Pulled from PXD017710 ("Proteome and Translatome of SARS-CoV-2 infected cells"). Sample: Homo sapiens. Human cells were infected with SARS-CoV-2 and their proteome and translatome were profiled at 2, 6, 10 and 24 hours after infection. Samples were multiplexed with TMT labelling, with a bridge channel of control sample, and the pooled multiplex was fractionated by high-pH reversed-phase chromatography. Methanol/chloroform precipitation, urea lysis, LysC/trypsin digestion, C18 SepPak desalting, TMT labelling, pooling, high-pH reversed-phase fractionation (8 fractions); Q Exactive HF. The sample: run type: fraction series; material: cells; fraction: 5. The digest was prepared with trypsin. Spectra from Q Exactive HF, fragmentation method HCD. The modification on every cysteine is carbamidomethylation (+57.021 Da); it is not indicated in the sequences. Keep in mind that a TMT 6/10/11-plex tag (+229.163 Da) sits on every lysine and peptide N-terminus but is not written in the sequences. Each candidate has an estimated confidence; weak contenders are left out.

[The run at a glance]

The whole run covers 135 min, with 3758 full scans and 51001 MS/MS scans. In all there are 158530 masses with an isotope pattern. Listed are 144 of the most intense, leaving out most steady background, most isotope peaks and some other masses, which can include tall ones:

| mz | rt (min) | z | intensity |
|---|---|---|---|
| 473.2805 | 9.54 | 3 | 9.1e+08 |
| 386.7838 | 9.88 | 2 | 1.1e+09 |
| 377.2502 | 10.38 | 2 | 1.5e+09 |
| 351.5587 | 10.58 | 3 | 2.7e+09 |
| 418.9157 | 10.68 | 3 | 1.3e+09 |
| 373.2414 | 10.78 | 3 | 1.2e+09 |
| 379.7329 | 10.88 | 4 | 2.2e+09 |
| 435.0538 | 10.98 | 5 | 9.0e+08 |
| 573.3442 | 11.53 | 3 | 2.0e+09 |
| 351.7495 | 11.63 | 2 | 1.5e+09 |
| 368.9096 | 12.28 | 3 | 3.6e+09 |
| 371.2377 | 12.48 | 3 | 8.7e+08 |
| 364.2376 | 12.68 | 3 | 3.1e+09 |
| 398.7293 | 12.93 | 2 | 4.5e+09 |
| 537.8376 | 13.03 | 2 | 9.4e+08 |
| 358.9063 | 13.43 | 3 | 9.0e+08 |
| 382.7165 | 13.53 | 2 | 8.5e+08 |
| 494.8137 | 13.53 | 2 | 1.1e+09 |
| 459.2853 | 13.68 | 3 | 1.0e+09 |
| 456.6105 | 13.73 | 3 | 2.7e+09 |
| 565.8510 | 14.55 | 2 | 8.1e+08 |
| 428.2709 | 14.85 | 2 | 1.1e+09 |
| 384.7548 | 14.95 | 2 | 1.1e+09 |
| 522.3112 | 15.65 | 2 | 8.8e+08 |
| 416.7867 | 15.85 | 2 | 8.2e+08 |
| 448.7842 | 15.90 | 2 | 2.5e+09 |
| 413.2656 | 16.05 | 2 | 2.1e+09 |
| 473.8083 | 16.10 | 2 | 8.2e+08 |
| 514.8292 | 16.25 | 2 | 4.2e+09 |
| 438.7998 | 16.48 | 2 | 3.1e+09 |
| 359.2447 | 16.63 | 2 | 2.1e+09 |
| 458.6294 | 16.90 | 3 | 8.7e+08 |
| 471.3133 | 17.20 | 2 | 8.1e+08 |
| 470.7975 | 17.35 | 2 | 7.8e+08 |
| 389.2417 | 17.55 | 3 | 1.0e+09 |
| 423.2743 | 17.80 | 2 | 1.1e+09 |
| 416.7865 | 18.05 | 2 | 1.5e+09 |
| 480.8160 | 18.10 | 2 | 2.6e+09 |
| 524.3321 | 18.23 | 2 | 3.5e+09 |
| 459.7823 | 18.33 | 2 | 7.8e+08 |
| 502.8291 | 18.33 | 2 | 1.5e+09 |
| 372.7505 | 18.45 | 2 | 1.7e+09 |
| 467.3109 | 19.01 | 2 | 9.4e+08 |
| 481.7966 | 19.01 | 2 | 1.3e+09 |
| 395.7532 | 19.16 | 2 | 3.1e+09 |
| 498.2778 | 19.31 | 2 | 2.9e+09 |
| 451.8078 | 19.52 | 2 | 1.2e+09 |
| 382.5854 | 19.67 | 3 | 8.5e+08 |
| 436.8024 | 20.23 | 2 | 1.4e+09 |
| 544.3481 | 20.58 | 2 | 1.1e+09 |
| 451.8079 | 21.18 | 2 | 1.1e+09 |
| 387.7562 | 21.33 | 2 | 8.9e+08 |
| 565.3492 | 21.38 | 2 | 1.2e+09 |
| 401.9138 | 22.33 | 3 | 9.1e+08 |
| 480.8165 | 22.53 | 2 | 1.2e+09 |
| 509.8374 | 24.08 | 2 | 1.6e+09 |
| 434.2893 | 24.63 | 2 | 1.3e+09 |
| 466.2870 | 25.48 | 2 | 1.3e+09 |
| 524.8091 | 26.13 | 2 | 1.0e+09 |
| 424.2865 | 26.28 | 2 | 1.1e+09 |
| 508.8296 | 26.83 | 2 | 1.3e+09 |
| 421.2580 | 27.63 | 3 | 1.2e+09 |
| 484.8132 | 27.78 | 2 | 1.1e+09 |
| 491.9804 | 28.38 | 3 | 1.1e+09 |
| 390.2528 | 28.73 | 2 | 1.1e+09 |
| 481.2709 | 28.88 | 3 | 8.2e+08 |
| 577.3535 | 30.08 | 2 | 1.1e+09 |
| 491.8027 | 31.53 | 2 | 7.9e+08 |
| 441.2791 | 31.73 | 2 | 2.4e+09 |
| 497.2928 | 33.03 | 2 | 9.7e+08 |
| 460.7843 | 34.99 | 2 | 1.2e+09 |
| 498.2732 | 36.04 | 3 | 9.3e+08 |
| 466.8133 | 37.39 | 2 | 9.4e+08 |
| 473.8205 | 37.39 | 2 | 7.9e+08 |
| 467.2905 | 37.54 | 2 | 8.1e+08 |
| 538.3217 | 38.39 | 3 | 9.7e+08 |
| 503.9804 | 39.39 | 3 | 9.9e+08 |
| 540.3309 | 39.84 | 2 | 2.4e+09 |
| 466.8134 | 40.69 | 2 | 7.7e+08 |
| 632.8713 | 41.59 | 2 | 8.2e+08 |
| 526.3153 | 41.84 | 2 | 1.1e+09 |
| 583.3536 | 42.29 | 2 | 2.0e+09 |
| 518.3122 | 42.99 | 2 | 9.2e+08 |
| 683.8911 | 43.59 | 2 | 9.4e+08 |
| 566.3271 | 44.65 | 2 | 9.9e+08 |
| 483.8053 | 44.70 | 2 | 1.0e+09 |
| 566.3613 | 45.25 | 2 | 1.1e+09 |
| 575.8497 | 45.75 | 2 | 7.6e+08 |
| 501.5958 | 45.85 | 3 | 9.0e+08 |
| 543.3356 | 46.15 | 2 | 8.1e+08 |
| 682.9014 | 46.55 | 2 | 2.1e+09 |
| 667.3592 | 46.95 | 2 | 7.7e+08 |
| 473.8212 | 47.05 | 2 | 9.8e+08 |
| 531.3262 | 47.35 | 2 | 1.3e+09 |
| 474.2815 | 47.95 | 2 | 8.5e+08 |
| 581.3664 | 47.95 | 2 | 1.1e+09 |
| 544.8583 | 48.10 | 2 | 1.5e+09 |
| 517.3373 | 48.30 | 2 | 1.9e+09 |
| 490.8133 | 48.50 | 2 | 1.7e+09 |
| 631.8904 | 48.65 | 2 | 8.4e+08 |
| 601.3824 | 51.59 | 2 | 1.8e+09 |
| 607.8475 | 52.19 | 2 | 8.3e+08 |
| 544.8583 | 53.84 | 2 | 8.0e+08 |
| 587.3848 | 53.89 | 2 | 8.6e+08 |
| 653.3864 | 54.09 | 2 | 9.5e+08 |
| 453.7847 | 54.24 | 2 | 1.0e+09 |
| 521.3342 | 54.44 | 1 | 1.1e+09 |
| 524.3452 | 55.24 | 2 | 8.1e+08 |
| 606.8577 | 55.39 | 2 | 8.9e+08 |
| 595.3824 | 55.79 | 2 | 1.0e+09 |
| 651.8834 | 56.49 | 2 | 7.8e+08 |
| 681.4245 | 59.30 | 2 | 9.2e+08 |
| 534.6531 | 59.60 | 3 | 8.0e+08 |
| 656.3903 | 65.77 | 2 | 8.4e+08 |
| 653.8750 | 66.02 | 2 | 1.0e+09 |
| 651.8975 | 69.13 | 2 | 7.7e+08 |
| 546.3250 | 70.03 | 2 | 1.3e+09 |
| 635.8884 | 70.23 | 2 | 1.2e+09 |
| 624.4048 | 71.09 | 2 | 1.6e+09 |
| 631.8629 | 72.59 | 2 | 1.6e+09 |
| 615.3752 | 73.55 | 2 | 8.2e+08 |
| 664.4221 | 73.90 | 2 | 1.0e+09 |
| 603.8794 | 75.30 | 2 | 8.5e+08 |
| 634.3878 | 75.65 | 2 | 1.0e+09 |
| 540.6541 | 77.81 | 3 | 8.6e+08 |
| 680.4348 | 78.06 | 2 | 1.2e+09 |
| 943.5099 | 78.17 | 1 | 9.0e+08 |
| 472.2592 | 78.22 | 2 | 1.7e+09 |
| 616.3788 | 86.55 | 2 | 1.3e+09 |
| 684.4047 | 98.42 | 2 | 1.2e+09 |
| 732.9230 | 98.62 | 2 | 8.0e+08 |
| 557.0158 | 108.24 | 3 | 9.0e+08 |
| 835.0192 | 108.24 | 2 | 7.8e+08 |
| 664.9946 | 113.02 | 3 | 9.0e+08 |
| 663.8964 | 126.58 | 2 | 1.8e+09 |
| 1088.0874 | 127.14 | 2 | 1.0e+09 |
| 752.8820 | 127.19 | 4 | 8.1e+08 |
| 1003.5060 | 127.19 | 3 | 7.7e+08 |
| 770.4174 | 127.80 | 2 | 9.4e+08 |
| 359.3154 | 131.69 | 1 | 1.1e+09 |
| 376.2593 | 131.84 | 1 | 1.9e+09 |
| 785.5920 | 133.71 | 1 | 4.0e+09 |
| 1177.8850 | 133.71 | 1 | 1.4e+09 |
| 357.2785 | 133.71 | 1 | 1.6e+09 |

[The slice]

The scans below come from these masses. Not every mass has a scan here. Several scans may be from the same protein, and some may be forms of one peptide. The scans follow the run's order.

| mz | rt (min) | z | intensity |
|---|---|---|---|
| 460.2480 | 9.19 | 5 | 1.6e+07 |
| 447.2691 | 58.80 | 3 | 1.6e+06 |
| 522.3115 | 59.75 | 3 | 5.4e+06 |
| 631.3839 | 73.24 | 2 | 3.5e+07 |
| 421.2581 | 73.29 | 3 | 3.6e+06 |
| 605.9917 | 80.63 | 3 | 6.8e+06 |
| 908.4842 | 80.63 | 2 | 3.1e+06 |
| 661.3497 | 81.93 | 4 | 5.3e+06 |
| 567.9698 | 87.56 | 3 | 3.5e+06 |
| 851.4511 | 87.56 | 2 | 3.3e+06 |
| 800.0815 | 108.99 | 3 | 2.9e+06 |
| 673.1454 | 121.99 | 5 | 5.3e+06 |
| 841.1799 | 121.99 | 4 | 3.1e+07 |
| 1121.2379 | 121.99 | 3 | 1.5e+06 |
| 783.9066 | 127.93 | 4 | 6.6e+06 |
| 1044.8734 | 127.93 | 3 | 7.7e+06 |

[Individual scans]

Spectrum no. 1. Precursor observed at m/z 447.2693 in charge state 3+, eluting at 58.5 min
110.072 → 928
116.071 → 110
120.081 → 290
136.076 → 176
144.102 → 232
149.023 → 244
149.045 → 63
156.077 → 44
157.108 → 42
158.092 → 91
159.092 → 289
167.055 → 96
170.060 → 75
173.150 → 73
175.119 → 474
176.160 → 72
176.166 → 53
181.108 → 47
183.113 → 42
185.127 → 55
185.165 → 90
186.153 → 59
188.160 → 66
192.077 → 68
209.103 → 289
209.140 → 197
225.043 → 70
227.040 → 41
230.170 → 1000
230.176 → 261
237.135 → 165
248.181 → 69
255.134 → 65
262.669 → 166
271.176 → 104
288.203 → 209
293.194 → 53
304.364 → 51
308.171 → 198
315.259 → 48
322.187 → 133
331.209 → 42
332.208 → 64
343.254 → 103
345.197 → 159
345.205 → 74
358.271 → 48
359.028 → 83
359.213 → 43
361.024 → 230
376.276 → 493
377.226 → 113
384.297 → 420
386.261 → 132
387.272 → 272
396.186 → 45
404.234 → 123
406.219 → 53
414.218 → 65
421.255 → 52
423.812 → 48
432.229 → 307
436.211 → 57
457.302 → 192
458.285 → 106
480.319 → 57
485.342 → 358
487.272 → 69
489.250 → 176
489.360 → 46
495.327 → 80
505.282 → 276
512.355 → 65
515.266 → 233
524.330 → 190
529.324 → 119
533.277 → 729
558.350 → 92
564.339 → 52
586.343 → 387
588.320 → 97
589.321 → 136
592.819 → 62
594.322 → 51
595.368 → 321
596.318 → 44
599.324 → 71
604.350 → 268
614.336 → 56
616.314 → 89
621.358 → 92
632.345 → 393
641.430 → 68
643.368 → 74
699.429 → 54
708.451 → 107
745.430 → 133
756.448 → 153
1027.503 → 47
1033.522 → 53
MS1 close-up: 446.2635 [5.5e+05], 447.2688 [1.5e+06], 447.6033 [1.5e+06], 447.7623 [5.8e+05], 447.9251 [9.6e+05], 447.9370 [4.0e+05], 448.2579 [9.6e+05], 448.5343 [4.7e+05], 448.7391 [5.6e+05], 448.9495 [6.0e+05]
Peaks accounted for: [(175.119, "y1"), (288.203, "y2"), (387.272, "y3"), (524.330, "y4"), (262.669, "y4 2+"), (595.368, "y5"), (708.451, "y6"), (345.197, "b1"), (432.229, "b2"), (533.277, "b3"), (632.345, "b4"), (745.430, "b5"), (157.108, "y1-H2O"), (158.092, "y1-NH3"), (271.176, "y2-NH3"), (414.218, "b2-H2O"), (515.266, "b3-H2O"), (614.336, "b4-H2O"), (404.234, "a2"), (505.282, "a3"), (604.350, "a4"), (308.171, "AHV internal"), (322.187, "LAH internal"), (421.255, "VLAH internal"), (110.072, "imm. H"), (230.170, "whole tag")]
Top candidate: DSTVLAHVLR 0.99

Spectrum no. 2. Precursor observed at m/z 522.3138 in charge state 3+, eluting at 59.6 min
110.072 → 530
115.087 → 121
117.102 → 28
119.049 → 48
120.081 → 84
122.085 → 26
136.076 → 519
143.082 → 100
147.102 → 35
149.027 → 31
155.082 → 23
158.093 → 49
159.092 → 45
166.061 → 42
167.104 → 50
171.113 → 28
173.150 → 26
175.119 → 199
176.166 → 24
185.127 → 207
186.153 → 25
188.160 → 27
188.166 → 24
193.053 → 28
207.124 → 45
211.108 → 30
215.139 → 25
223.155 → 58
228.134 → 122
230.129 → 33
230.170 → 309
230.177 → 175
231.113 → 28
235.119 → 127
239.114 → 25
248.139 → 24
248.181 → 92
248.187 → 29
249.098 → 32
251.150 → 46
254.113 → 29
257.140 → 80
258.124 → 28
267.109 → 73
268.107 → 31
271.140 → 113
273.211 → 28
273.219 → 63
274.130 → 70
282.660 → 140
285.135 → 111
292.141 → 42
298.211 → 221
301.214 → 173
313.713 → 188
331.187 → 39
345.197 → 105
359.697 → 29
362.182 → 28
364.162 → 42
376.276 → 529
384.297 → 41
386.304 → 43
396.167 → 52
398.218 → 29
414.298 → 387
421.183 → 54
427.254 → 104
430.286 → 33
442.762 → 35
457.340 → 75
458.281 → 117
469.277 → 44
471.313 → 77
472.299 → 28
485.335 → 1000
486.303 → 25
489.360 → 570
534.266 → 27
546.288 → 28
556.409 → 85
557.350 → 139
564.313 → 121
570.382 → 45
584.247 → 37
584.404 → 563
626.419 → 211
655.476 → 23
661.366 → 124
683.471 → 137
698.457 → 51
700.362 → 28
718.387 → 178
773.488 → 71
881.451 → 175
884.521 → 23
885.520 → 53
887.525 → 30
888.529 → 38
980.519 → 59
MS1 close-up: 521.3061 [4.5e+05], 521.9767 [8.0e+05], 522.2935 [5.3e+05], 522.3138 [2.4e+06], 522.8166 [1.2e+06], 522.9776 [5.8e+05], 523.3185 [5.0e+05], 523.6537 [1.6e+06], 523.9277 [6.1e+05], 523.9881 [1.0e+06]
Peaks accounted for: -
Top candidate: no peptide assigned

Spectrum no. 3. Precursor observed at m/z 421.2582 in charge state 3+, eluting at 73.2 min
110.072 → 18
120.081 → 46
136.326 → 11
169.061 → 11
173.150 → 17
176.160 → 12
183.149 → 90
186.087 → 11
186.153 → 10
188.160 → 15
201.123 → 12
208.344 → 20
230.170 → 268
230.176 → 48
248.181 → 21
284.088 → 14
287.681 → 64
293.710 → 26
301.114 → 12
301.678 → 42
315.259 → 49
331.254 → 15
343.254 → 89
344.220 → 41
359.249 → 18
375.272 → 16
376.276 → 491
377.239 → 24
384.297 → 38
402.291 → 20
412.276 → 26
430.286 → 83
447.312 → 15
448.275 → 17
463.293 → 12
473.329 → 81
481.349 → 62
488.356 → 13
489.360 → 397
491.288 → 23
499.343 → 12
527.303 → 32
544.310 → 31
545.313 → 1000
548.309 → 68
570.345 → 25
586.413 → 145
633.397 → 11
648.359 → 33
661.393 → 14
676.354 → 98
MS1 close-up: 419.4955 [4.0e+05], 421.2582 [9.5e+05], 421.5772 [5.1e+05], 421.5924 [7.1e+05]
Peaks accounted for: [(376.276, "y1"), (489.360, "y2"), (586.413, "y3"), (293.710, "y3 2+"), (343.254, "b1"), (430.286, "b2"), (545.313, "b3"), (676.354, "b4"), (359.249, "y1-NH3"), (412.276, "b2-H2O"), (527.303, "b3-H2O"), (315.259, "a1"), (402.291, "a2"), (648.359, "a4"), (230.170, "whole tag")]
Top candidate: LSDMPLK 0.99

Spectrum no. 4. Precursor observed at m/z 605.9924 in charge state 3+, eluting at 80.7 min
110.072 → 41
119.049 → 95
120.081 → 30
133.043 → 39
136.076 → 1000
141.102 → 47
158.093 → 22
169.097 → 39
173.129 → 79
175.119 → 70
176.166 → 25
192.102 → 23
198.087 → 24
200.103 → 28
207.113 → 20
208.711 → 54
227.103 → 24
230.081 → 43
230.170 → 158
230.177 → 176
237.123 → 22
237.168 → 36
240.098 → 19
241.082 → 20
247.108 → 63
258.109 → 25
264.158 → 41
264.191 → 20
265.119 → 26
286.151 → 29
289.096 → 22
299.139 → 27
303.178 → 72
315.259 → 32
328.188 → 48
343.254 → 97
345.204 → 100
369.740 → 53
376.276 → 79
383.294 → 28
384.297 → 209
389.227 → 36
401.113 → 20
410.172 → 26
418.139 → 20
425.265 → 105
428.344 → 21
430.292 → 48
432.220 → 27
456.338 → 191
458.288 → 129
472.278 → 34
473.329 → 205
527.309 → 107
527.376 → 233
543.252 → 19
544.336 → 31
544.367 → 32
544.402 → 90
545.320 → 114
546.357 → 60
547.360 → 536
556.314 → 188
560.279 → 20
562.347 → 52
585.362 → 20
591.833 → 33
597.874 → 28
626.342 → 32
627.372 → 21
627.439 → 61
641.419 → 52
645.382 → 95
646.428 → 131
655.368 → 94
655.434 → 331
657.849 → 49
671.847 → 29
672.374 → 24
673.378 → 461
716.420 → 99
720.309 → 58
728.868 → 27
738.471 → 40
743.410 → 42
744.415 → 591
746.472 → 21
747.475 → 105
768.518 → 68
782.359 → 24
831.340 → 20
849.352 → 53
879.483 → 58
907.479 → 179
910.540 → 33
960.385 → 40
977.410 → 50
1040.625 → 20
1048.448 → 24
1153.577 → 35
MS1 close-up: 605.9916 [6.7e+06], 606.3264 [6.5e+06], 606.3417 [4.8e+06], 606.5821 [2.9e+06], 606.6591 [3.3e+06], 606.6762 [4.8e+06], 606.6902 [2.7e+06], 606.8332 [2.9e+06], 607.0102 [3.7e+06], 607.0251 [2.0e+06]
Peaks accounted for: [(175.119, "y1"), (303.178, "y2"), (432.220, "y3"), (560.279, "y4"), (720.309, "y5"), (849.352, "y6"), (977.410, "y7"), (1048.448, "y8"), (343.254, "b1"), (456.338, "b2"), (527.376, "b3"), (655.434, "b4"), (768.518, "b5"), (158.093, "y1-NH3"), (286.151, "y2-NH3"), (543.252, "y4-NH3"), (831.340, "y6-H2O"), (960.385, "y7-NH3"), (315.259, "a1"), (428.344, "a2"), (627.439, "a4"), (133.043, "imm. C(cam)"), (230.170, "whole tag")]
Top candidate: LLAQLAQECQEQR 0.99

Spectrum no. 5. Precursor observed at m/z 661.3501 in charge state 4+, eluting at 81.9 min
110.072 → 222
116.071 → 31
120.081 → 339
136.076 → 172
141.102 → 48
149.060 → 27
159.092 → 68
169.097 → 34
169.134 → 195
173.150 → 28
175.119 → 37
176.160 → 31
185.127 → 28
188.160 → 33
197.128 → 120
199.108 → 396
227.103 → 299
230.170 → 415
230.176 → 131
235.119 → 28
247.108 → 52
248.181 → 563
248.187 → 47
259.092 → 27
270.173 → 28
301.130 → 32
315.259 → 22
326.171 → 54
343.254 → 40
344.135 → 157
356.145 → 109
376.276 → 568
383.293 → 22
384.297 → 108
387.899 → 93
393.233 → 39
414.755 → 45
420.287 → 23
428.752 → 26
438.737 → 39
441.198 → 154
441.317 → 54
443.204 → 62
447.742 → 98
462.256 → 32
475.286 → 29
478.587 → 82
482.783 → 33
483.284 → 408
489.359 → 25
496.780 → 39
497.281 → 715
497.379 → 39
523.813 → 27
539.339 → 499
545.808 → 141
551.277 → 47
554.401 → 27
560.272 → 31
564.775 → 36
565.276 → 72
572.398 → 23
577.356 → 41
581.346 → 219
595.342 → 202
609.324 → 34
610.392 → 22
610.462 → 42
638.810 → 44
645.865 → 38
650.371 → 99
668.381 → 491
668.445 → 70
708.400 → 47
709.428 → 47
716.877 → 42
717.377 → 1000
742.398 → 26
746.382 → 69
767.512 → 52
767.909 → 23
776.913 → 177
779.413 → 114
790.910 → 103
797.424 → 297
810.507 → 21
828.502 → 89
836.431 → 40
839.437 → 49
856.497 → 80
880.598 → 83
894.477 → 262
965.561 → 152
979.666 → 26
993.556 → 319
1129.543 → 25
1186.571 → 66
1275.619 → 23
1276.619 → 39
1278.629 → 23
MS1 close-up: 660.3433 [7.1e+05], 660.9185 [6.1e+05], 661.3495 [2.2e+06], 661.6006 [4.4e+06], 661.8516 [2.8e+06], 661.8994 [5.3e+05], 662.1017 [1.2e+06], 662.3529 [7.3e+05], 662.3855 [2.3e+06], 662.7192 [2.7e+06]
Peaks accounted for: -
Top candidate: no confident match

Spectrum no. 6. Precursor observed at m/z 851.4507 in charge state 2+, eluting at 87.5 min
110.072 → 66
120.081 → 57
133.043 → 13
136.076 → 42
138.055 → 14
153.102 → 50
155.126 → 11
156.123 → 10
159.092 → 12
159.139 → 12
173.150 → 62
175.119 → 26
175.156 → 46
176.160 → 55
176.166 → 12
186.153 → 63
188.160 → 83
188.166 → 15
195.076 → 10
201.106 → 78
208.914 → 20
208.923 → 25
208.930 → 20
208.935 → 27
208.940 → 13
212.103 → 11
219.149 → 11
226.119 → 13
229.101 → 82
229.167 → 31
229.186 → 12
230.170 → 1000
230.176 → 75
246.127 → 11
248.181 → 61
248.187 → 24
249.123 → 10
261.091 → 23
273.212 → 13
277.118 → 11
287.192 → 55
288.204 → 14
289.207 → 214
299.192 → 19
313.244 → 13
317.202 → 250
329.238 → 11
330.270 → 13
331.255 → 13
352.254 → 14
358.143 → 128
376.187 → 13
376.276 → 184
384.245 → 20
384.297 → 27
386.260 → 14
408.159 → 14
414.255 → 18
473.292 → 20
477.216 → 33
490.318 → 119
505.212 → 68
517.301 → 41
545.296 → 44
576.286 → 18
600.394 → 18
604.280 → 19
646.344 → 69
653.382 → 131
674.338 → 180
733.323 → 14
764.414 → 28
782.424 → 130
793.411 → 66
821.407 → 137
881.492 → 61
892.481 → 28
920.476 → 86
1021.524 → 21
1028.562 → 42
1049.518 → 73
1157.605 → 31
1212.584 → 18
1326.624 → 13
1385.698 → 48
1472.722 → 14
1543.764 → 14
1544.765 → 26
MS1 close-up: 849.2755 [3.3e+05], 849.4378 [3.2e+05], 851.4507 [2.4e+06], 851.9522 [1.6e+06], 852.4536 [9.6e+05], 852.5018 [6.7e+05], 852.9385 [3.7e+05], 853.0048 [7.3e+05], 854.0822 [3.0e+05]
Peaks accounted for: [(376.276, "y1"), (490.318, "y2"), (653.382, "y3"), (782.424, "y4"), (881.492, "y5"), (1028.562, "y6"), (1157.605, "y7"), (1385.698, "y9"), (317.202, "b1"), (414.255, "b2"), (545.296, "b3"), (674.338, "b4"), (821.407, "b5"), (920.476, "b6"), (1049.518, "b7"), (1212.584, "b8"), (1326.624, "b9"), (473.292, "y2-NH3"), (764.414, "y4-H2O"), (289.207, "a1"), (386.260, "a2"), (517.301, "a3"), (646.344, "a4"), (793.411, "a5"), (892.481, "a6"), (1021.524, "a7"), (201.106, "PM-CO internal"), (229.101, "PM internal"), (249.123, "EF-CO internal"), (261.091, "ME internal"), (277.118, "EF internal"), (358.143, "PME internal"), (376.187, "EFV internal"), (408.159, "MEF internal"), (505.212, "PMEF internal"), (604.280, "PMEFV internal"), (733.323, "PMEFVE internal"), (120.081, "imm. F"), (136.076, "imm. Y"), (230.170, "whole tag")]
Top candidate: SPMEFVEYNK 0.99

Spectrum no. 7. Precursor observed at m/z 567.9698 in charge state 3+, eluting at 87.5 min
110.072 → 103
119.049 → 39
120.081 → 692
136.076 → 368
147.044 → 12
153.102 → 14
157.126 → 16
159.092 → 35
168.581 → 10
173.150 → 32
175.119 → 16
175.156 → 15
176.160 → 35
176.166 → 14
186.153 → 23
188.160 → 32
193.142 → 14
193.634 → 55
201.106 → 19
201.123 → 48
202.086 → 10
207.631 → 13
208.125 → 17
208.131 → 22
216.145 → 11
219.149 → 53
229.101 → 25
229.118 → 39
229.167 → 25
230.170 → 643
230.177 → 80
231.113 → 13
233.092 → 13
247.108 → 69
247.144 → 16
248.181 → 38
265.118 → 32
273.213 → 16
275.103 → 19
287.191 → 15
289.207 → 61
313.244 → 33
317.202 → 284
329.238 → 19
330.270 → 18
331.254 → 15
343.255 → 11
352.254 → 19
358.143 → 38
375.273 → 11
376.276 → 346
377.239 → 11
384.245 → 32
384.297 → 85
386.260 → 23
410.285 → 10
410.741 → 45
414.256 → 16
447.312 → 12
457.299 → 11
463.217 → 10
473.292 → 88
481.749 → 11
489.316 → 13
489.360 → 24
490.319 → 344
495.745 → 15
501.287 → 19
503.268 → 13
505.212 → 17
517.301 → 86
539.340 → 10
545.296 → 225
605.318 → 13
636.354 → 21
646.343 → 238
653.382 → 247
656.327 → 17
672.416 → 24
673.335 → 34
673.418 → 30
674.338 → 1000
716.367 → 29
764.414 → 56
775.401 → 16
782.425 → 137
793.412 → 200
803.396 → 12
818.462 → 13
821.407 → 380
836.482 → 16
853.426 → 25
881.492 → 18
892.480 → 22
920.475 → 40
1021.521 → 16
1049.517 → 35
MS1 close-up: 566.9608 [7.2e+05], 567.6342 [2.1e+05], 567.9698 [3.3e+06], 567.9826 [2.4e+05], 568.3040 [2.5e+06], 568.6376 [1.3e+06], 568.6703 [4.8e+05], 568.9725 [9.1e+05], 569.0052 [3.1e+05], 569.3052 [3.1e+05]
Same neutral mass as scan 6, in a different charge state and at about the same time. Recurring here: that scan's b5, b6, b7, y1, y2, y3, y4 and y5.
Peaks accounted for: [(376.276, "y1"), (490.319, "y2"), (653.382, "y3"), (782.425, "y4"), (881.492, "y5"), (317.202, "b1"), (414.256, "b2"), (545.296, "b3"), (674.338, "b4"), (821.407, "b5"), (920.475, "b6"), (1049.517, "b7"), (473.292, "y2-NH3"), (636.354, "y3-NH3"), (764.414, "y4-H2O"), (656.327, "b4-H2O"), (803.396, "b5-H2O"), (289.207, "a1"), (386.260, "a2"), (517.301, "a3"), (646.343, "a4"), (793.412, "a5"), (892.480, "a6"), (1021.521, "a7"), (201.106, "PM-CO internal"), (201.123, "VE-CO internal"), (219.149, "FV-CO internal"), (229.101, "PM internal"), (229.118, "VE internal"), (247.144, "FV internal"), (358.143, "PME internal"), (505.212, "PMEF internal"), (120.081, "imm. F"), (136.076, "imm. Y"), (230.170, "whole tag")]
Top candidate: SPMEFVEYNK 0.99

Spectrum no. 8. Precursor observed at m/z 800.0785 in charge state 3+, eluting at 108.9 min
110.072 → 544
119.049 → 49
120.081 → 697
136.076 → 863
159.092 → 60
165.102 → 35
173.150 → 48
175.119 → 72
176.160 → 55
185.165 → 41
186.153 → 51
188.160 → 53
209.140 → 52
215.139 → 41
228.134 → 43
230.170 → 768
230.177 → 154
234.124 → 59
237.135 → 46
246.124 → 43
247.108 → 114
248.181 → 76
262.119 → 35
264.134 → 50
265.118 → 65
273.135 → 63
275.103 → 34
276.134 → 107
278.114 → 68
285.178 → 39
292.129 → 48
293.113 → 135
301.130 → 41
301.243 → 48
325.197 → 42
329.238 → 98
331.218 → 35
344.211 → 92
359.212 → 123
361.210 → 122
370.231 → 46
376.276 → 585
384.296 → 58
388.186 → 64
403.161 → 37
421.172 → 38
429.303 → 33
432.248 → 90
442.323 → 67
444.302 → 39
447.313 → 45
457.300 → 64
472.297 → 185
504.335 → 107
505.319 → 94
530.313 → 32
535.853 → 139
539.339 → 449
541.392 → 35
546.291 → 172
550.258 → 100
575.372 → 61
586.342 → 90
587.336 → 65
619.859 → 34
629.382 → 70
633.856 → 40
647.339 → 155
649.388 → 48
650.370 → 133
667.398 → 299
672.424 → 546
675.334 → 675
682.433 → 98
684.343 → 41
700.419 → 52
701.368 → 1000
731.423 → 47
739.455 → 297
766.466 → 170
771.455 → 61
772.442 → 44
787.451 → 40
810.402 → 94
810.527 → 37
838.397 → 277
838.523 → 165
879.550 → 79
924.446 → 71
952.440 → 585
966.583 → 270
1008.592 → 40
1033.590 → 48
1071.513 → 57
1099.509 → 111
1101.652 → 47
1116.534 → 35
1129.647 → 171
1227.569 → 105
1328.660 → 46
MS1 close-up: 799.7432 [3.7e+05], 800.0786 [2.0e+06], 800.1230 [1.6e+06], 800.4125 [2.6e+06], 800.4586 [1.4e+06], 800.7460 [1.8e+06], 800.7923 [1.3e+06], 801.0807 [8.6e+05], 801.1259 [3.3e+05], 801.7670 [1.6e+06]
Peaks accounted for: [(376.276, "y1"), (539.339, "y2"), (667.398, "y3"), (766.466, "y4"), (879.550, "y5"), (1008.592, "y6"), (361.210, "b1"), (432.248, "b2"), (546.291, "b3"), (675.334, "b4"), (838.397, "b5"), (952.440, "b6"), (1099.509, "b7"), (1227.569, "b8"), (649.388, "y3-H2O"), (647.339, "a4"), (810.402, "a5"), (924.446, "a6"), (1071.513, "a7"), (403.161, "QYE-H2O internal"), (421.172, "QYE internal"), (120.081, "imm. F"), (136.076, "imm. Y"), (230.170, "whole tag")]
Top candidate: MANEYNFQYELVQYK 0.99

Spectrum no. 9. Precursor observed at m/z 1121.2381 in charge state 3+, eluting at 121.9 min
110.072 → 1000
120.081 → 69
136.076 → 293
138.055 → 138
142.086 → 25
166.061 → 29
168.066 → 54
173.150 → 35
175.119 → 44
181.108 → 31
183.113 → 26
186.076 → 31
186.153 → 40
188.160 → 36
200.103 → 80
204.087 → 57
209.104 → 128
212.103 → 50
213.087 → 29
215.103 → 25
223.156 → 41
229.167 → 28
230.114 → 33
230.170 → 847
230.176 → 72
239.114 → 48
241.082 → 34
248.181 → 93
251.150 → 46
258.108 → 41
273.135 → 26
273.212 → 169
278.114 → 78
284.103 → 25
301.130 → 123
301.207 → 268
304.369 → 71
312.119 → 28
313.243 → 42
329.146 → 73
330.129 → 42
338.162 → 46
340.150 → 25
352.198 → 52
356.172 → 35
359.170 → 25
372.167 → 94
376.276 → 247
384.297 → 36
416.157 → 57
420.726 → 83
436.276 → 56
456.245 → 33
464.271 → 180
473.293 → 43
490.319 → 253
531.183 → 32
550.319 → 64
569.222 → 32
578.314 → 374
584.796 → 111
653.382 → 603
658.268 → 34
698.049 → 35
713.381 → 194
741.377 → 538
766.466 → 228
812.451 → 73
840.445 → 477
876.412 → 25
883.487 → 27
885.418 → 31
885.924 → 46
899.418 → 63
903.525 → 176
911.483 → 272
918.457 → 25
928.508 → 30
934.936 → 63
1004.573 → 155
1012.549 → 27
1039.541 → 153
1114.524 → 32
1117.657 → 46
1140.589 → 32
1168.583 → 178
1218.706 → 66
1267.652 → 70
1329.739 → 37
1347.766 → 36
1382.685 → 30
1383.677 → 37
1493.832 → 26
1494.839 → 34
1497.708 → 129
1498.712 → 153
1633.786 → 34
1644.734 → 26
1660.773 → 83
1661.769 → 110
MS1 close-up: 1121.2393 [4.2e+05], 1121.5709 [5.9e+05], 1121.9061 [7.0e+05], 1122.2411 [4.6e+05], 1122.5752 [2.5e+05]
Peaks accounted for: [(376.276, "y1"), (490.319, "y2"), (653.382, "y3"), (766.466, "y4"), (903.525, "y5"), (1004.573, "y6"), (1117.657, "y7"), (1218.706, "y8"), (1493.832, "y10"), (301.207, "b1"), (464.271, "b2"), (578.314, "b3"), (741.377, "b4"), (840.445, "b5"), (911.483, "b6"), (1039.541, "b7"), (1168.583, "b8"), (1267.652, "b9"), (1382.685, "b10"), (1497.708, "b11"), (1660.773, "b12"), (899.418, "b13 2+"), (934.936, "b14 2+"), (473.293, "y2-NH3"), (1329.739, "y9-NH3"), (273.212, "a1"), (436.276, "a2"), (550.319, "a3"), (713.381, "a4"), (812.451, "a5"), (883.487, "a6"), (1140.589, "a8"), (181.108, "HA-CO internal"), (200.103, "AQ internal"), (209.104, "HA internal"), (212.103, "QT-H2O internal"), (215.103, "VD internal"), (223.156, "HI-CO internal"), (230.114, "QT internal"), (239.114, "TH internal"), (251.150, "HI internal"), (258.108, "QE internal"), (273.135, "YH-CO internal"), (278.114, "YN internal"), (301.130, "YH internal"), (329.146, "AQE internal"), (330.129, "VDD internal"), (352.198, "LTH internal"), (356.172, "HAF internal"), (372.167, "YHA internal"), (416.157, "DYH internal"), (531.183, "DDYH internal"), (110.072, "imm. H"), (120.081, "imm. F"), (136.076, "imm. Y"), (230.170, "whole tag"), (1383.677, "b10 iso1"), (1494.839, "y10 iso1"), (1498.712, "b11 iso1"), (1661.769, "b12 iso1")]
Top candidate: AYNYVAQEVDDYHAFQTLTHIYNK 0.99

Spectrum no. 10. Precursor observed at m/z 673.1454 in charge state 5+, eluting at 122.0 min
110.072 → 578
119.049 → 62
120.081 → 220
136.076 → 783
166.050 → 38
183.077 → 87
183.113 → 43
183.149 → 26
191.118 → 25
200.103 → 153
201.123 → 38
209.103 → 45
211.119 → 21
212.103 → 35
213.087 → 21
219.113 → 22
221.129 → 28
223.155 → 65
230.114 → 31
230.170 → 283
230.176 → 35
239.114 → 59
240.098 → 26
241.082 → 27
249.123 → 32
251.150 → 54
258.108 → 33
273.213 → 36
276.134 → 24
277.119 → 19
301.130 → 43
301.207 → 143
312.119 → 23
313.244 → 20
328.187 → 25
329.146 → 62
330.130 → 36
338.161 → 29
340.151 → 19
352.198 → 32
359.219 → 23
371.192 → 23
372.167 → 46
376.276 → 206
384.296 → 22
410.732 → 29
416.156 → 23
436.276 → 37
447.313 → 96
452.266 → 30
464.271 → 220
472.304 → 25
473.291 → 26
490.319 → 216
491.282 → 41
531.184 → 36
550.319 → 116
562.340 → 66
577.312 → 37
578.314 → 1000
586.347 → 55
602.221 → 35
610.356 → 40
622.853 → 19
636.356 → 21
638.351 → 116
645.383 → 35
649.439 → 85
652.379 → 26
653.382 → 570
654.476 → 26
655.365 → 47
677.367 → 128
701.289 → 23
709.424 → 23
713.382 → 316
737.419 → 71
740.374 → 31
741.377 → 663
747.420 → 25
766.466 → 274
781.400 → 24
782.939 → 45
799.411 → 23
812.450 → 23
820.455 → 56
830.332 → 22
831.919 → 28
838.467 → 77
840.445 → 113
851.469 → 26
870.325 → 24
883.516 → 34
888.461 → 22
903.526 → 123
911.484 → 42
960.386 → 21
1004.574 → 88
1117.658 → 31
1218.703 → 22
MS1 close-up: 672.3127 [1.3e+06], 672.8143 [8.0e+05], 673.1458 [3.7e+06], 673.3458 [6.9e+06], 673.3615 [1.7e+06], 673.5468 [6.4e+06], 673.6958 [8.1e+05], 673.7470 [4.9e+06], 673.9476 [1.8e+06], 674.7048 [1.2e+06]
The same neutral mass as scan 9, at another charge and at about the same time. Recurring here: scan 9's y1, y2, y3, y4, y5, y6, y7 and y8.
Peaks accounted for: [(376.276, "y1"), (490.319, "y2"), (653.382, "y3"), (766.466, "y4"), (903.526, "y5"), (452.266, "y5 2+"), (1004.574, "y6"), (1117.658, "y7"), (1218.703, "y8"), (747.420, "y10 2+"), (782.939, "y11 2+"), (851.469, "y12 2+"), (301.207, "b1"), (464.271, "b2"), (578.314, "b3"), (741.377, "b4"), (840.445, "b5"), (911.484, "b6"), (473.291, "y2-NH3"), (636.356, "y3-NH3"), (273.213, "a1"), (436.276, "a2"), (550.319, "a3"), (713.382, "a4"), (812.450, "a5"), (191.118, "AF-CO internal"), (200.103, "AQ internal"), (209.103, "HA internal"), (211.119, "TH-CO internal"), (212.103, "QT-H2O internal"), (219.113, "AF internal"), (223.155, "HI-CO internal"), (230.114, "QT internal"), (239.114, "TH internal"), (240.098, "QE-H2O internal"), (251.150, "HI internal"), (258.108, "QE internal"), (276.134, "FQ internal"), (301.130, "YH internal"), (329.146, "AQE internal"), (330.130, "VDD internal"), (352.198, "LTH internal"), (372.167, "YHA internal"), (416.156, "DYH internal"), (531.184, "DDYH internal"), (110.072, "imm. H"), (120.081, "imm. F"), (136.076, "imm. Y"), (230.170, "whole tag")]
Top candidate: AYNYVAQEVDDYHAFQTLTHIYNK 0.99

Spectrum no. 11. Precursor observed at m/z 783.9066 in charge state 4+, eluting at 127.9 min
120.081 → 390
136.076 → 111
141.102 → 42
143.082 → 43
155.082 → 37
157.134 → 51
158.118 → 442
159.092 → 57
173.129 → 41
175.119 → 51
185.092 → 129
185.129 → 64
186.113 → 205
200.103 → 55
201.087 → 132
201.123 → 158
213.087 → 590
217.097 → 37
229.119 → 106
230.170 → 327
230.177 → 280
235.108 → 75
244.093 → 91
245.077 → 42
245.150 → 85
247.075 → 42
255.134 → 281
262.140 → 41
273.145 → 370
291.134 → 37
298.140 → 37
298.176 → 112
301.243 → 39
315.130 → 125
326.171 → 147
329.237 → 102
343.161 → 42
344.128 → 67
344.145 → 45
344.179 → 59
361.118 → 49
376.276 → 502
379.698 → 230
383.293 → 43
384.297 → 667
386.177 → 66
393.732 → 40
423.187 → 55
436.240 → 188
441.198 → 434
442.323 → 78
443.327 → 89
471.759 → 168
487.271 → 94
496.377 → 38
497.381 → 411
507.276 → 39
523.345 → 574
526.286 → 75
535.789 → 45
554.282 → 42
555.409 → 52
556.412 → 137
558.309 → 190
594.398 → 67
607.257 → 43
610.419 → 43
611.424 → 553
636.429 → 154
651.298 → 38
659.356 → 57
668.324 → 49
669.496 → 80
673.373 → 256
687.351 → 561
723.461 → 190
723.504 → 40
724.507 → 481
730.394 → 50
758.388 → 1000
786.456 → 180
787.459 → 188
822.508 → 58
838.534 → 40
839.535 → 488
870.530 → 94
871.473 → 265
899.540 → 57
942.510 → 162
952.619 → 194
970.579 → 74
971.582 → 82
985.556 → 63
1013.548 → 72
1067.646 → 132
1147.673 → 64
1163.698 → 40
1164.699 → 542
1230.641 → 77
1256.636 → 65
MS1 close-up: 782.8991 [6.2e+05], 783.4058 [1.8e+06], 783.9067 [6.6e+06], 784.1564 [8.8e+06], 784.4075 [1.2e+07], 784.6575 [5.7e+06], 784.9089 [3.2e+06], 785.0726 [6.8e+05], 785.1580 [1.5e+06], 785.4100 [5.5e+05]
Peaks accounted for: [(376.276, "y1"), (523.345, "y2"), (636.429, "y3"), (723.461, "y4"), (870.530, "y5"), (985.556, "y6"), (1230.641, "y9"), (487.271, "b3"), (558.309, "b4"), (687.351, "b5"), (758.388, "b6"), (871.473, "b7"), (942.510, "b8"), (1013.548, "b9"), (1256.636, "b12"), (659.356, "a5"), (730.394, "a6"), (200.103, "GAA internal"), (244.093, "GAD internal"), (315.130, "AGAD internal"), (343.161, "AAEA internal"), (361.118, "GGMD internal"), (120.081, "imm. F"), (230.170, "whole tag")]
Top candidate: EGAAEALAAGADIAEFSVGGMDFSLFK 0.99

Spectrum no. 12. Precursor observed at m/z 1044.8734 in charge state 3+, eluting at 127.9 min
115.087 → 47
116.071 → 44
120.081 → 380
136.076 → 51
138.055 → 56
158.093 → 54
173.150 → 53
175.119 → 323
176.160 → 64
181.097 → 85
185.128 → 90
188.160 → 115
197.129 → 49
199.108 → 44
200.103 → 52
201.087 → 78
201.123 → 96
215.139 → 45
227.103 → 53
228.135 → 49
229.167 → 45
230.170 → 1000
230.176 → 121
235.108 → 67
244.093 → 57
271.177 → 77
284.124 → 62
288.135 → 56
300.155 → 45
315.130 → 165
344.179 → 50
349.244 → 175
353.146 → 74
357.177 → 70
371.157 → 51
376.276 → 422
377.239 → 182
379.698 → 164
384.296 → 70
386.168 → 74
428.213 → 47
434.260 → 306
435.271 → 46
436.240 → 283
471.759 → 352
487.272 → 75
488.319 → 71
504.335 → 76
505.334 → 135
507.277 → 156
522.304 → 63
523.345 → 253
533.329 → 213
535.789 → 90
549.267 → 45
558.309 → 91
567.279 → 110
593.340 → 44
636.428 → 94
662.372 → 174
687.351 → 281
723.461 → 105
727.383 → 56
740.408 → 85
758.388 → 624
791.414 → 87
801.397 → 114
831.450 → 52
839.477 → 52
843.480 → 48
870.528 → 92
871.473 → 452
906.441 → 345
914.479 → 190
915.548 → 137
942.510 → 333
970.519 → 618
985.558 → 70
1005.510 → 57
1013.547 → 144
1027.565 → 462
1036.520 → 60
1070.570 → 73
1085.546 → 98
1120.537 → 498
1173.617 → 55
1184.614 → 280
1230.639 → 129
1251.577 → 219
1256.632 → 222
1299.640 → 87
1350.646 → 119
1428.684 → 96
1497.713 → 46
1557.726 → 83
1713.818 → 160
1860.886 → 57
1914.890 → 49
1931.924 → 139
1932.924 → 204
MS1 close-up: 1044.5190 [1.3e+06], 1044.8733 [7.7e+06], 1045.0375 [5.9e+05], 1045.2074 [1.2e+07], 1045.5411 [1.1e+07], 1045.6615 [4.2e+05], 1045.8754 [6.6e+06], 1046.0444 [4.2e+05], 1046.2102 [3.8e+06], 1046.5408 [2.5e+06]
Same neutral mass as scan 11, in a different charge state and at about the same time. The peaks in common include scan 11's b12, y1, y2, y3, y4, y5, y6 and y9.
Peaks accounted for: [(376.276, "y1"), (523.345, "y2"), (636.428, "y3"), (723.461, "y4"), (870.528, "y5"), (985.558, "y6"), (1173.617, "y8"), (1230.639, "y9"), (487.272, "b3"), (558.309, "b4"), (687.351, "b5"), (758.388, "b6"), (871.473, "b7"), (942.510, "b8"), (1013.547, "b9"), (1070.570, "b10"), (1256.632, "b12"), (505.334, "y2-H2O"), (843.480, "a7"), (200.103, "GAA internal"), (244.093, "GAD internal"), (300.155, "ADI internal"), (315.130, "AGAD internal"), (357.177, "GADI internal"), (120.081, "imm. F"), (230.170, "whole tag")]
Top candidate: EGAAEALAAGADIAEFSVGGMDFSLFK 0.99

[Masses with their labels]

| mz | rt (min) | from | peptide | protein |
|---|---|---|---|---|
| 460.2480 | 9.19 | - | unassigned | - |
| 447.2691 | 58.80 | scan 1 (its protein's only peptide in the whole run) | DSTVLAHVLR | CTU1 (rests on one peptide) |
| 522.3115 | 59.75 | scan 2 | unassigned | - |
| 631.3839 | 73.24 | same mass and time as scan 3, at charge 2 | LSDMPLK | UGGT1 |
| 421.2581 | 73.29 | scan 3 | LSDMPLK | UGGT1 |
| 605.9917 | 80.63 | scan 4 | LLAQLAQECQEQR | PLCB3 |
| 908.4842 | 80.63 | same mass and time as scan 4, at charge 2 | LLAQLAQECQEQR | PLCB3 |
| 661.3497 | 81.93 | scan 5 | unassigned | - |
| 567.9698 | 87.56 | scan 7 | SPMEFVEYNK | PLCB3 |
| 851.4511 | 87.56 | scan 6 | SPMEFVEYNK | PLCB3 |
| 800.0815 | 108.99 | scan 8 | MANEYNFQYELVQYK | UGGT1 |
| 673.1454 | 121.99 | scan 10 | AYNYVAQEVDDYHAFQTLTHIYNK | UGGT1 |
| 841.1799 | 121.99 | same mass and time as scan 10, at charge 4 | AYNYVAQEVDDYHAFQTLTHIYNK | UGGT1 |
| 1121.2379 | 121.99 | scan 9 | AYNYVAQEVDDYHAFQTLTHIYNK | UGGT1 |
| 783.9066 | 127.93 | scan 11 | EGAAEALAAGADIAEFSVGGMDFSLFK | UGGT1 |
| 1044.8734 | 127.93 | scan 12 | EGAAEALAAGADIAEFSVGGMDFSLFK | UGGT1 |

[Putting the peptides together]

- Scans 3, 8, 9, 10, 11 and 12: 4 peptides of UDP-glucose:glycoprotein glucosyltransferase 1 (UGGT1, Q9NYU2). These scans cover residues 554-577, 836-862, 1028-1034 and 1306-1320 of its 1555 residues.
- Scans 4, 6 and 7: 2 peptides of 1-phosphatidylinositol 4,5-bisphosphate phosphodiesterase beta-3 (PLCB3, Q01970). These scans cover residues 632-641 and 1168-1180 of its 1234 residues.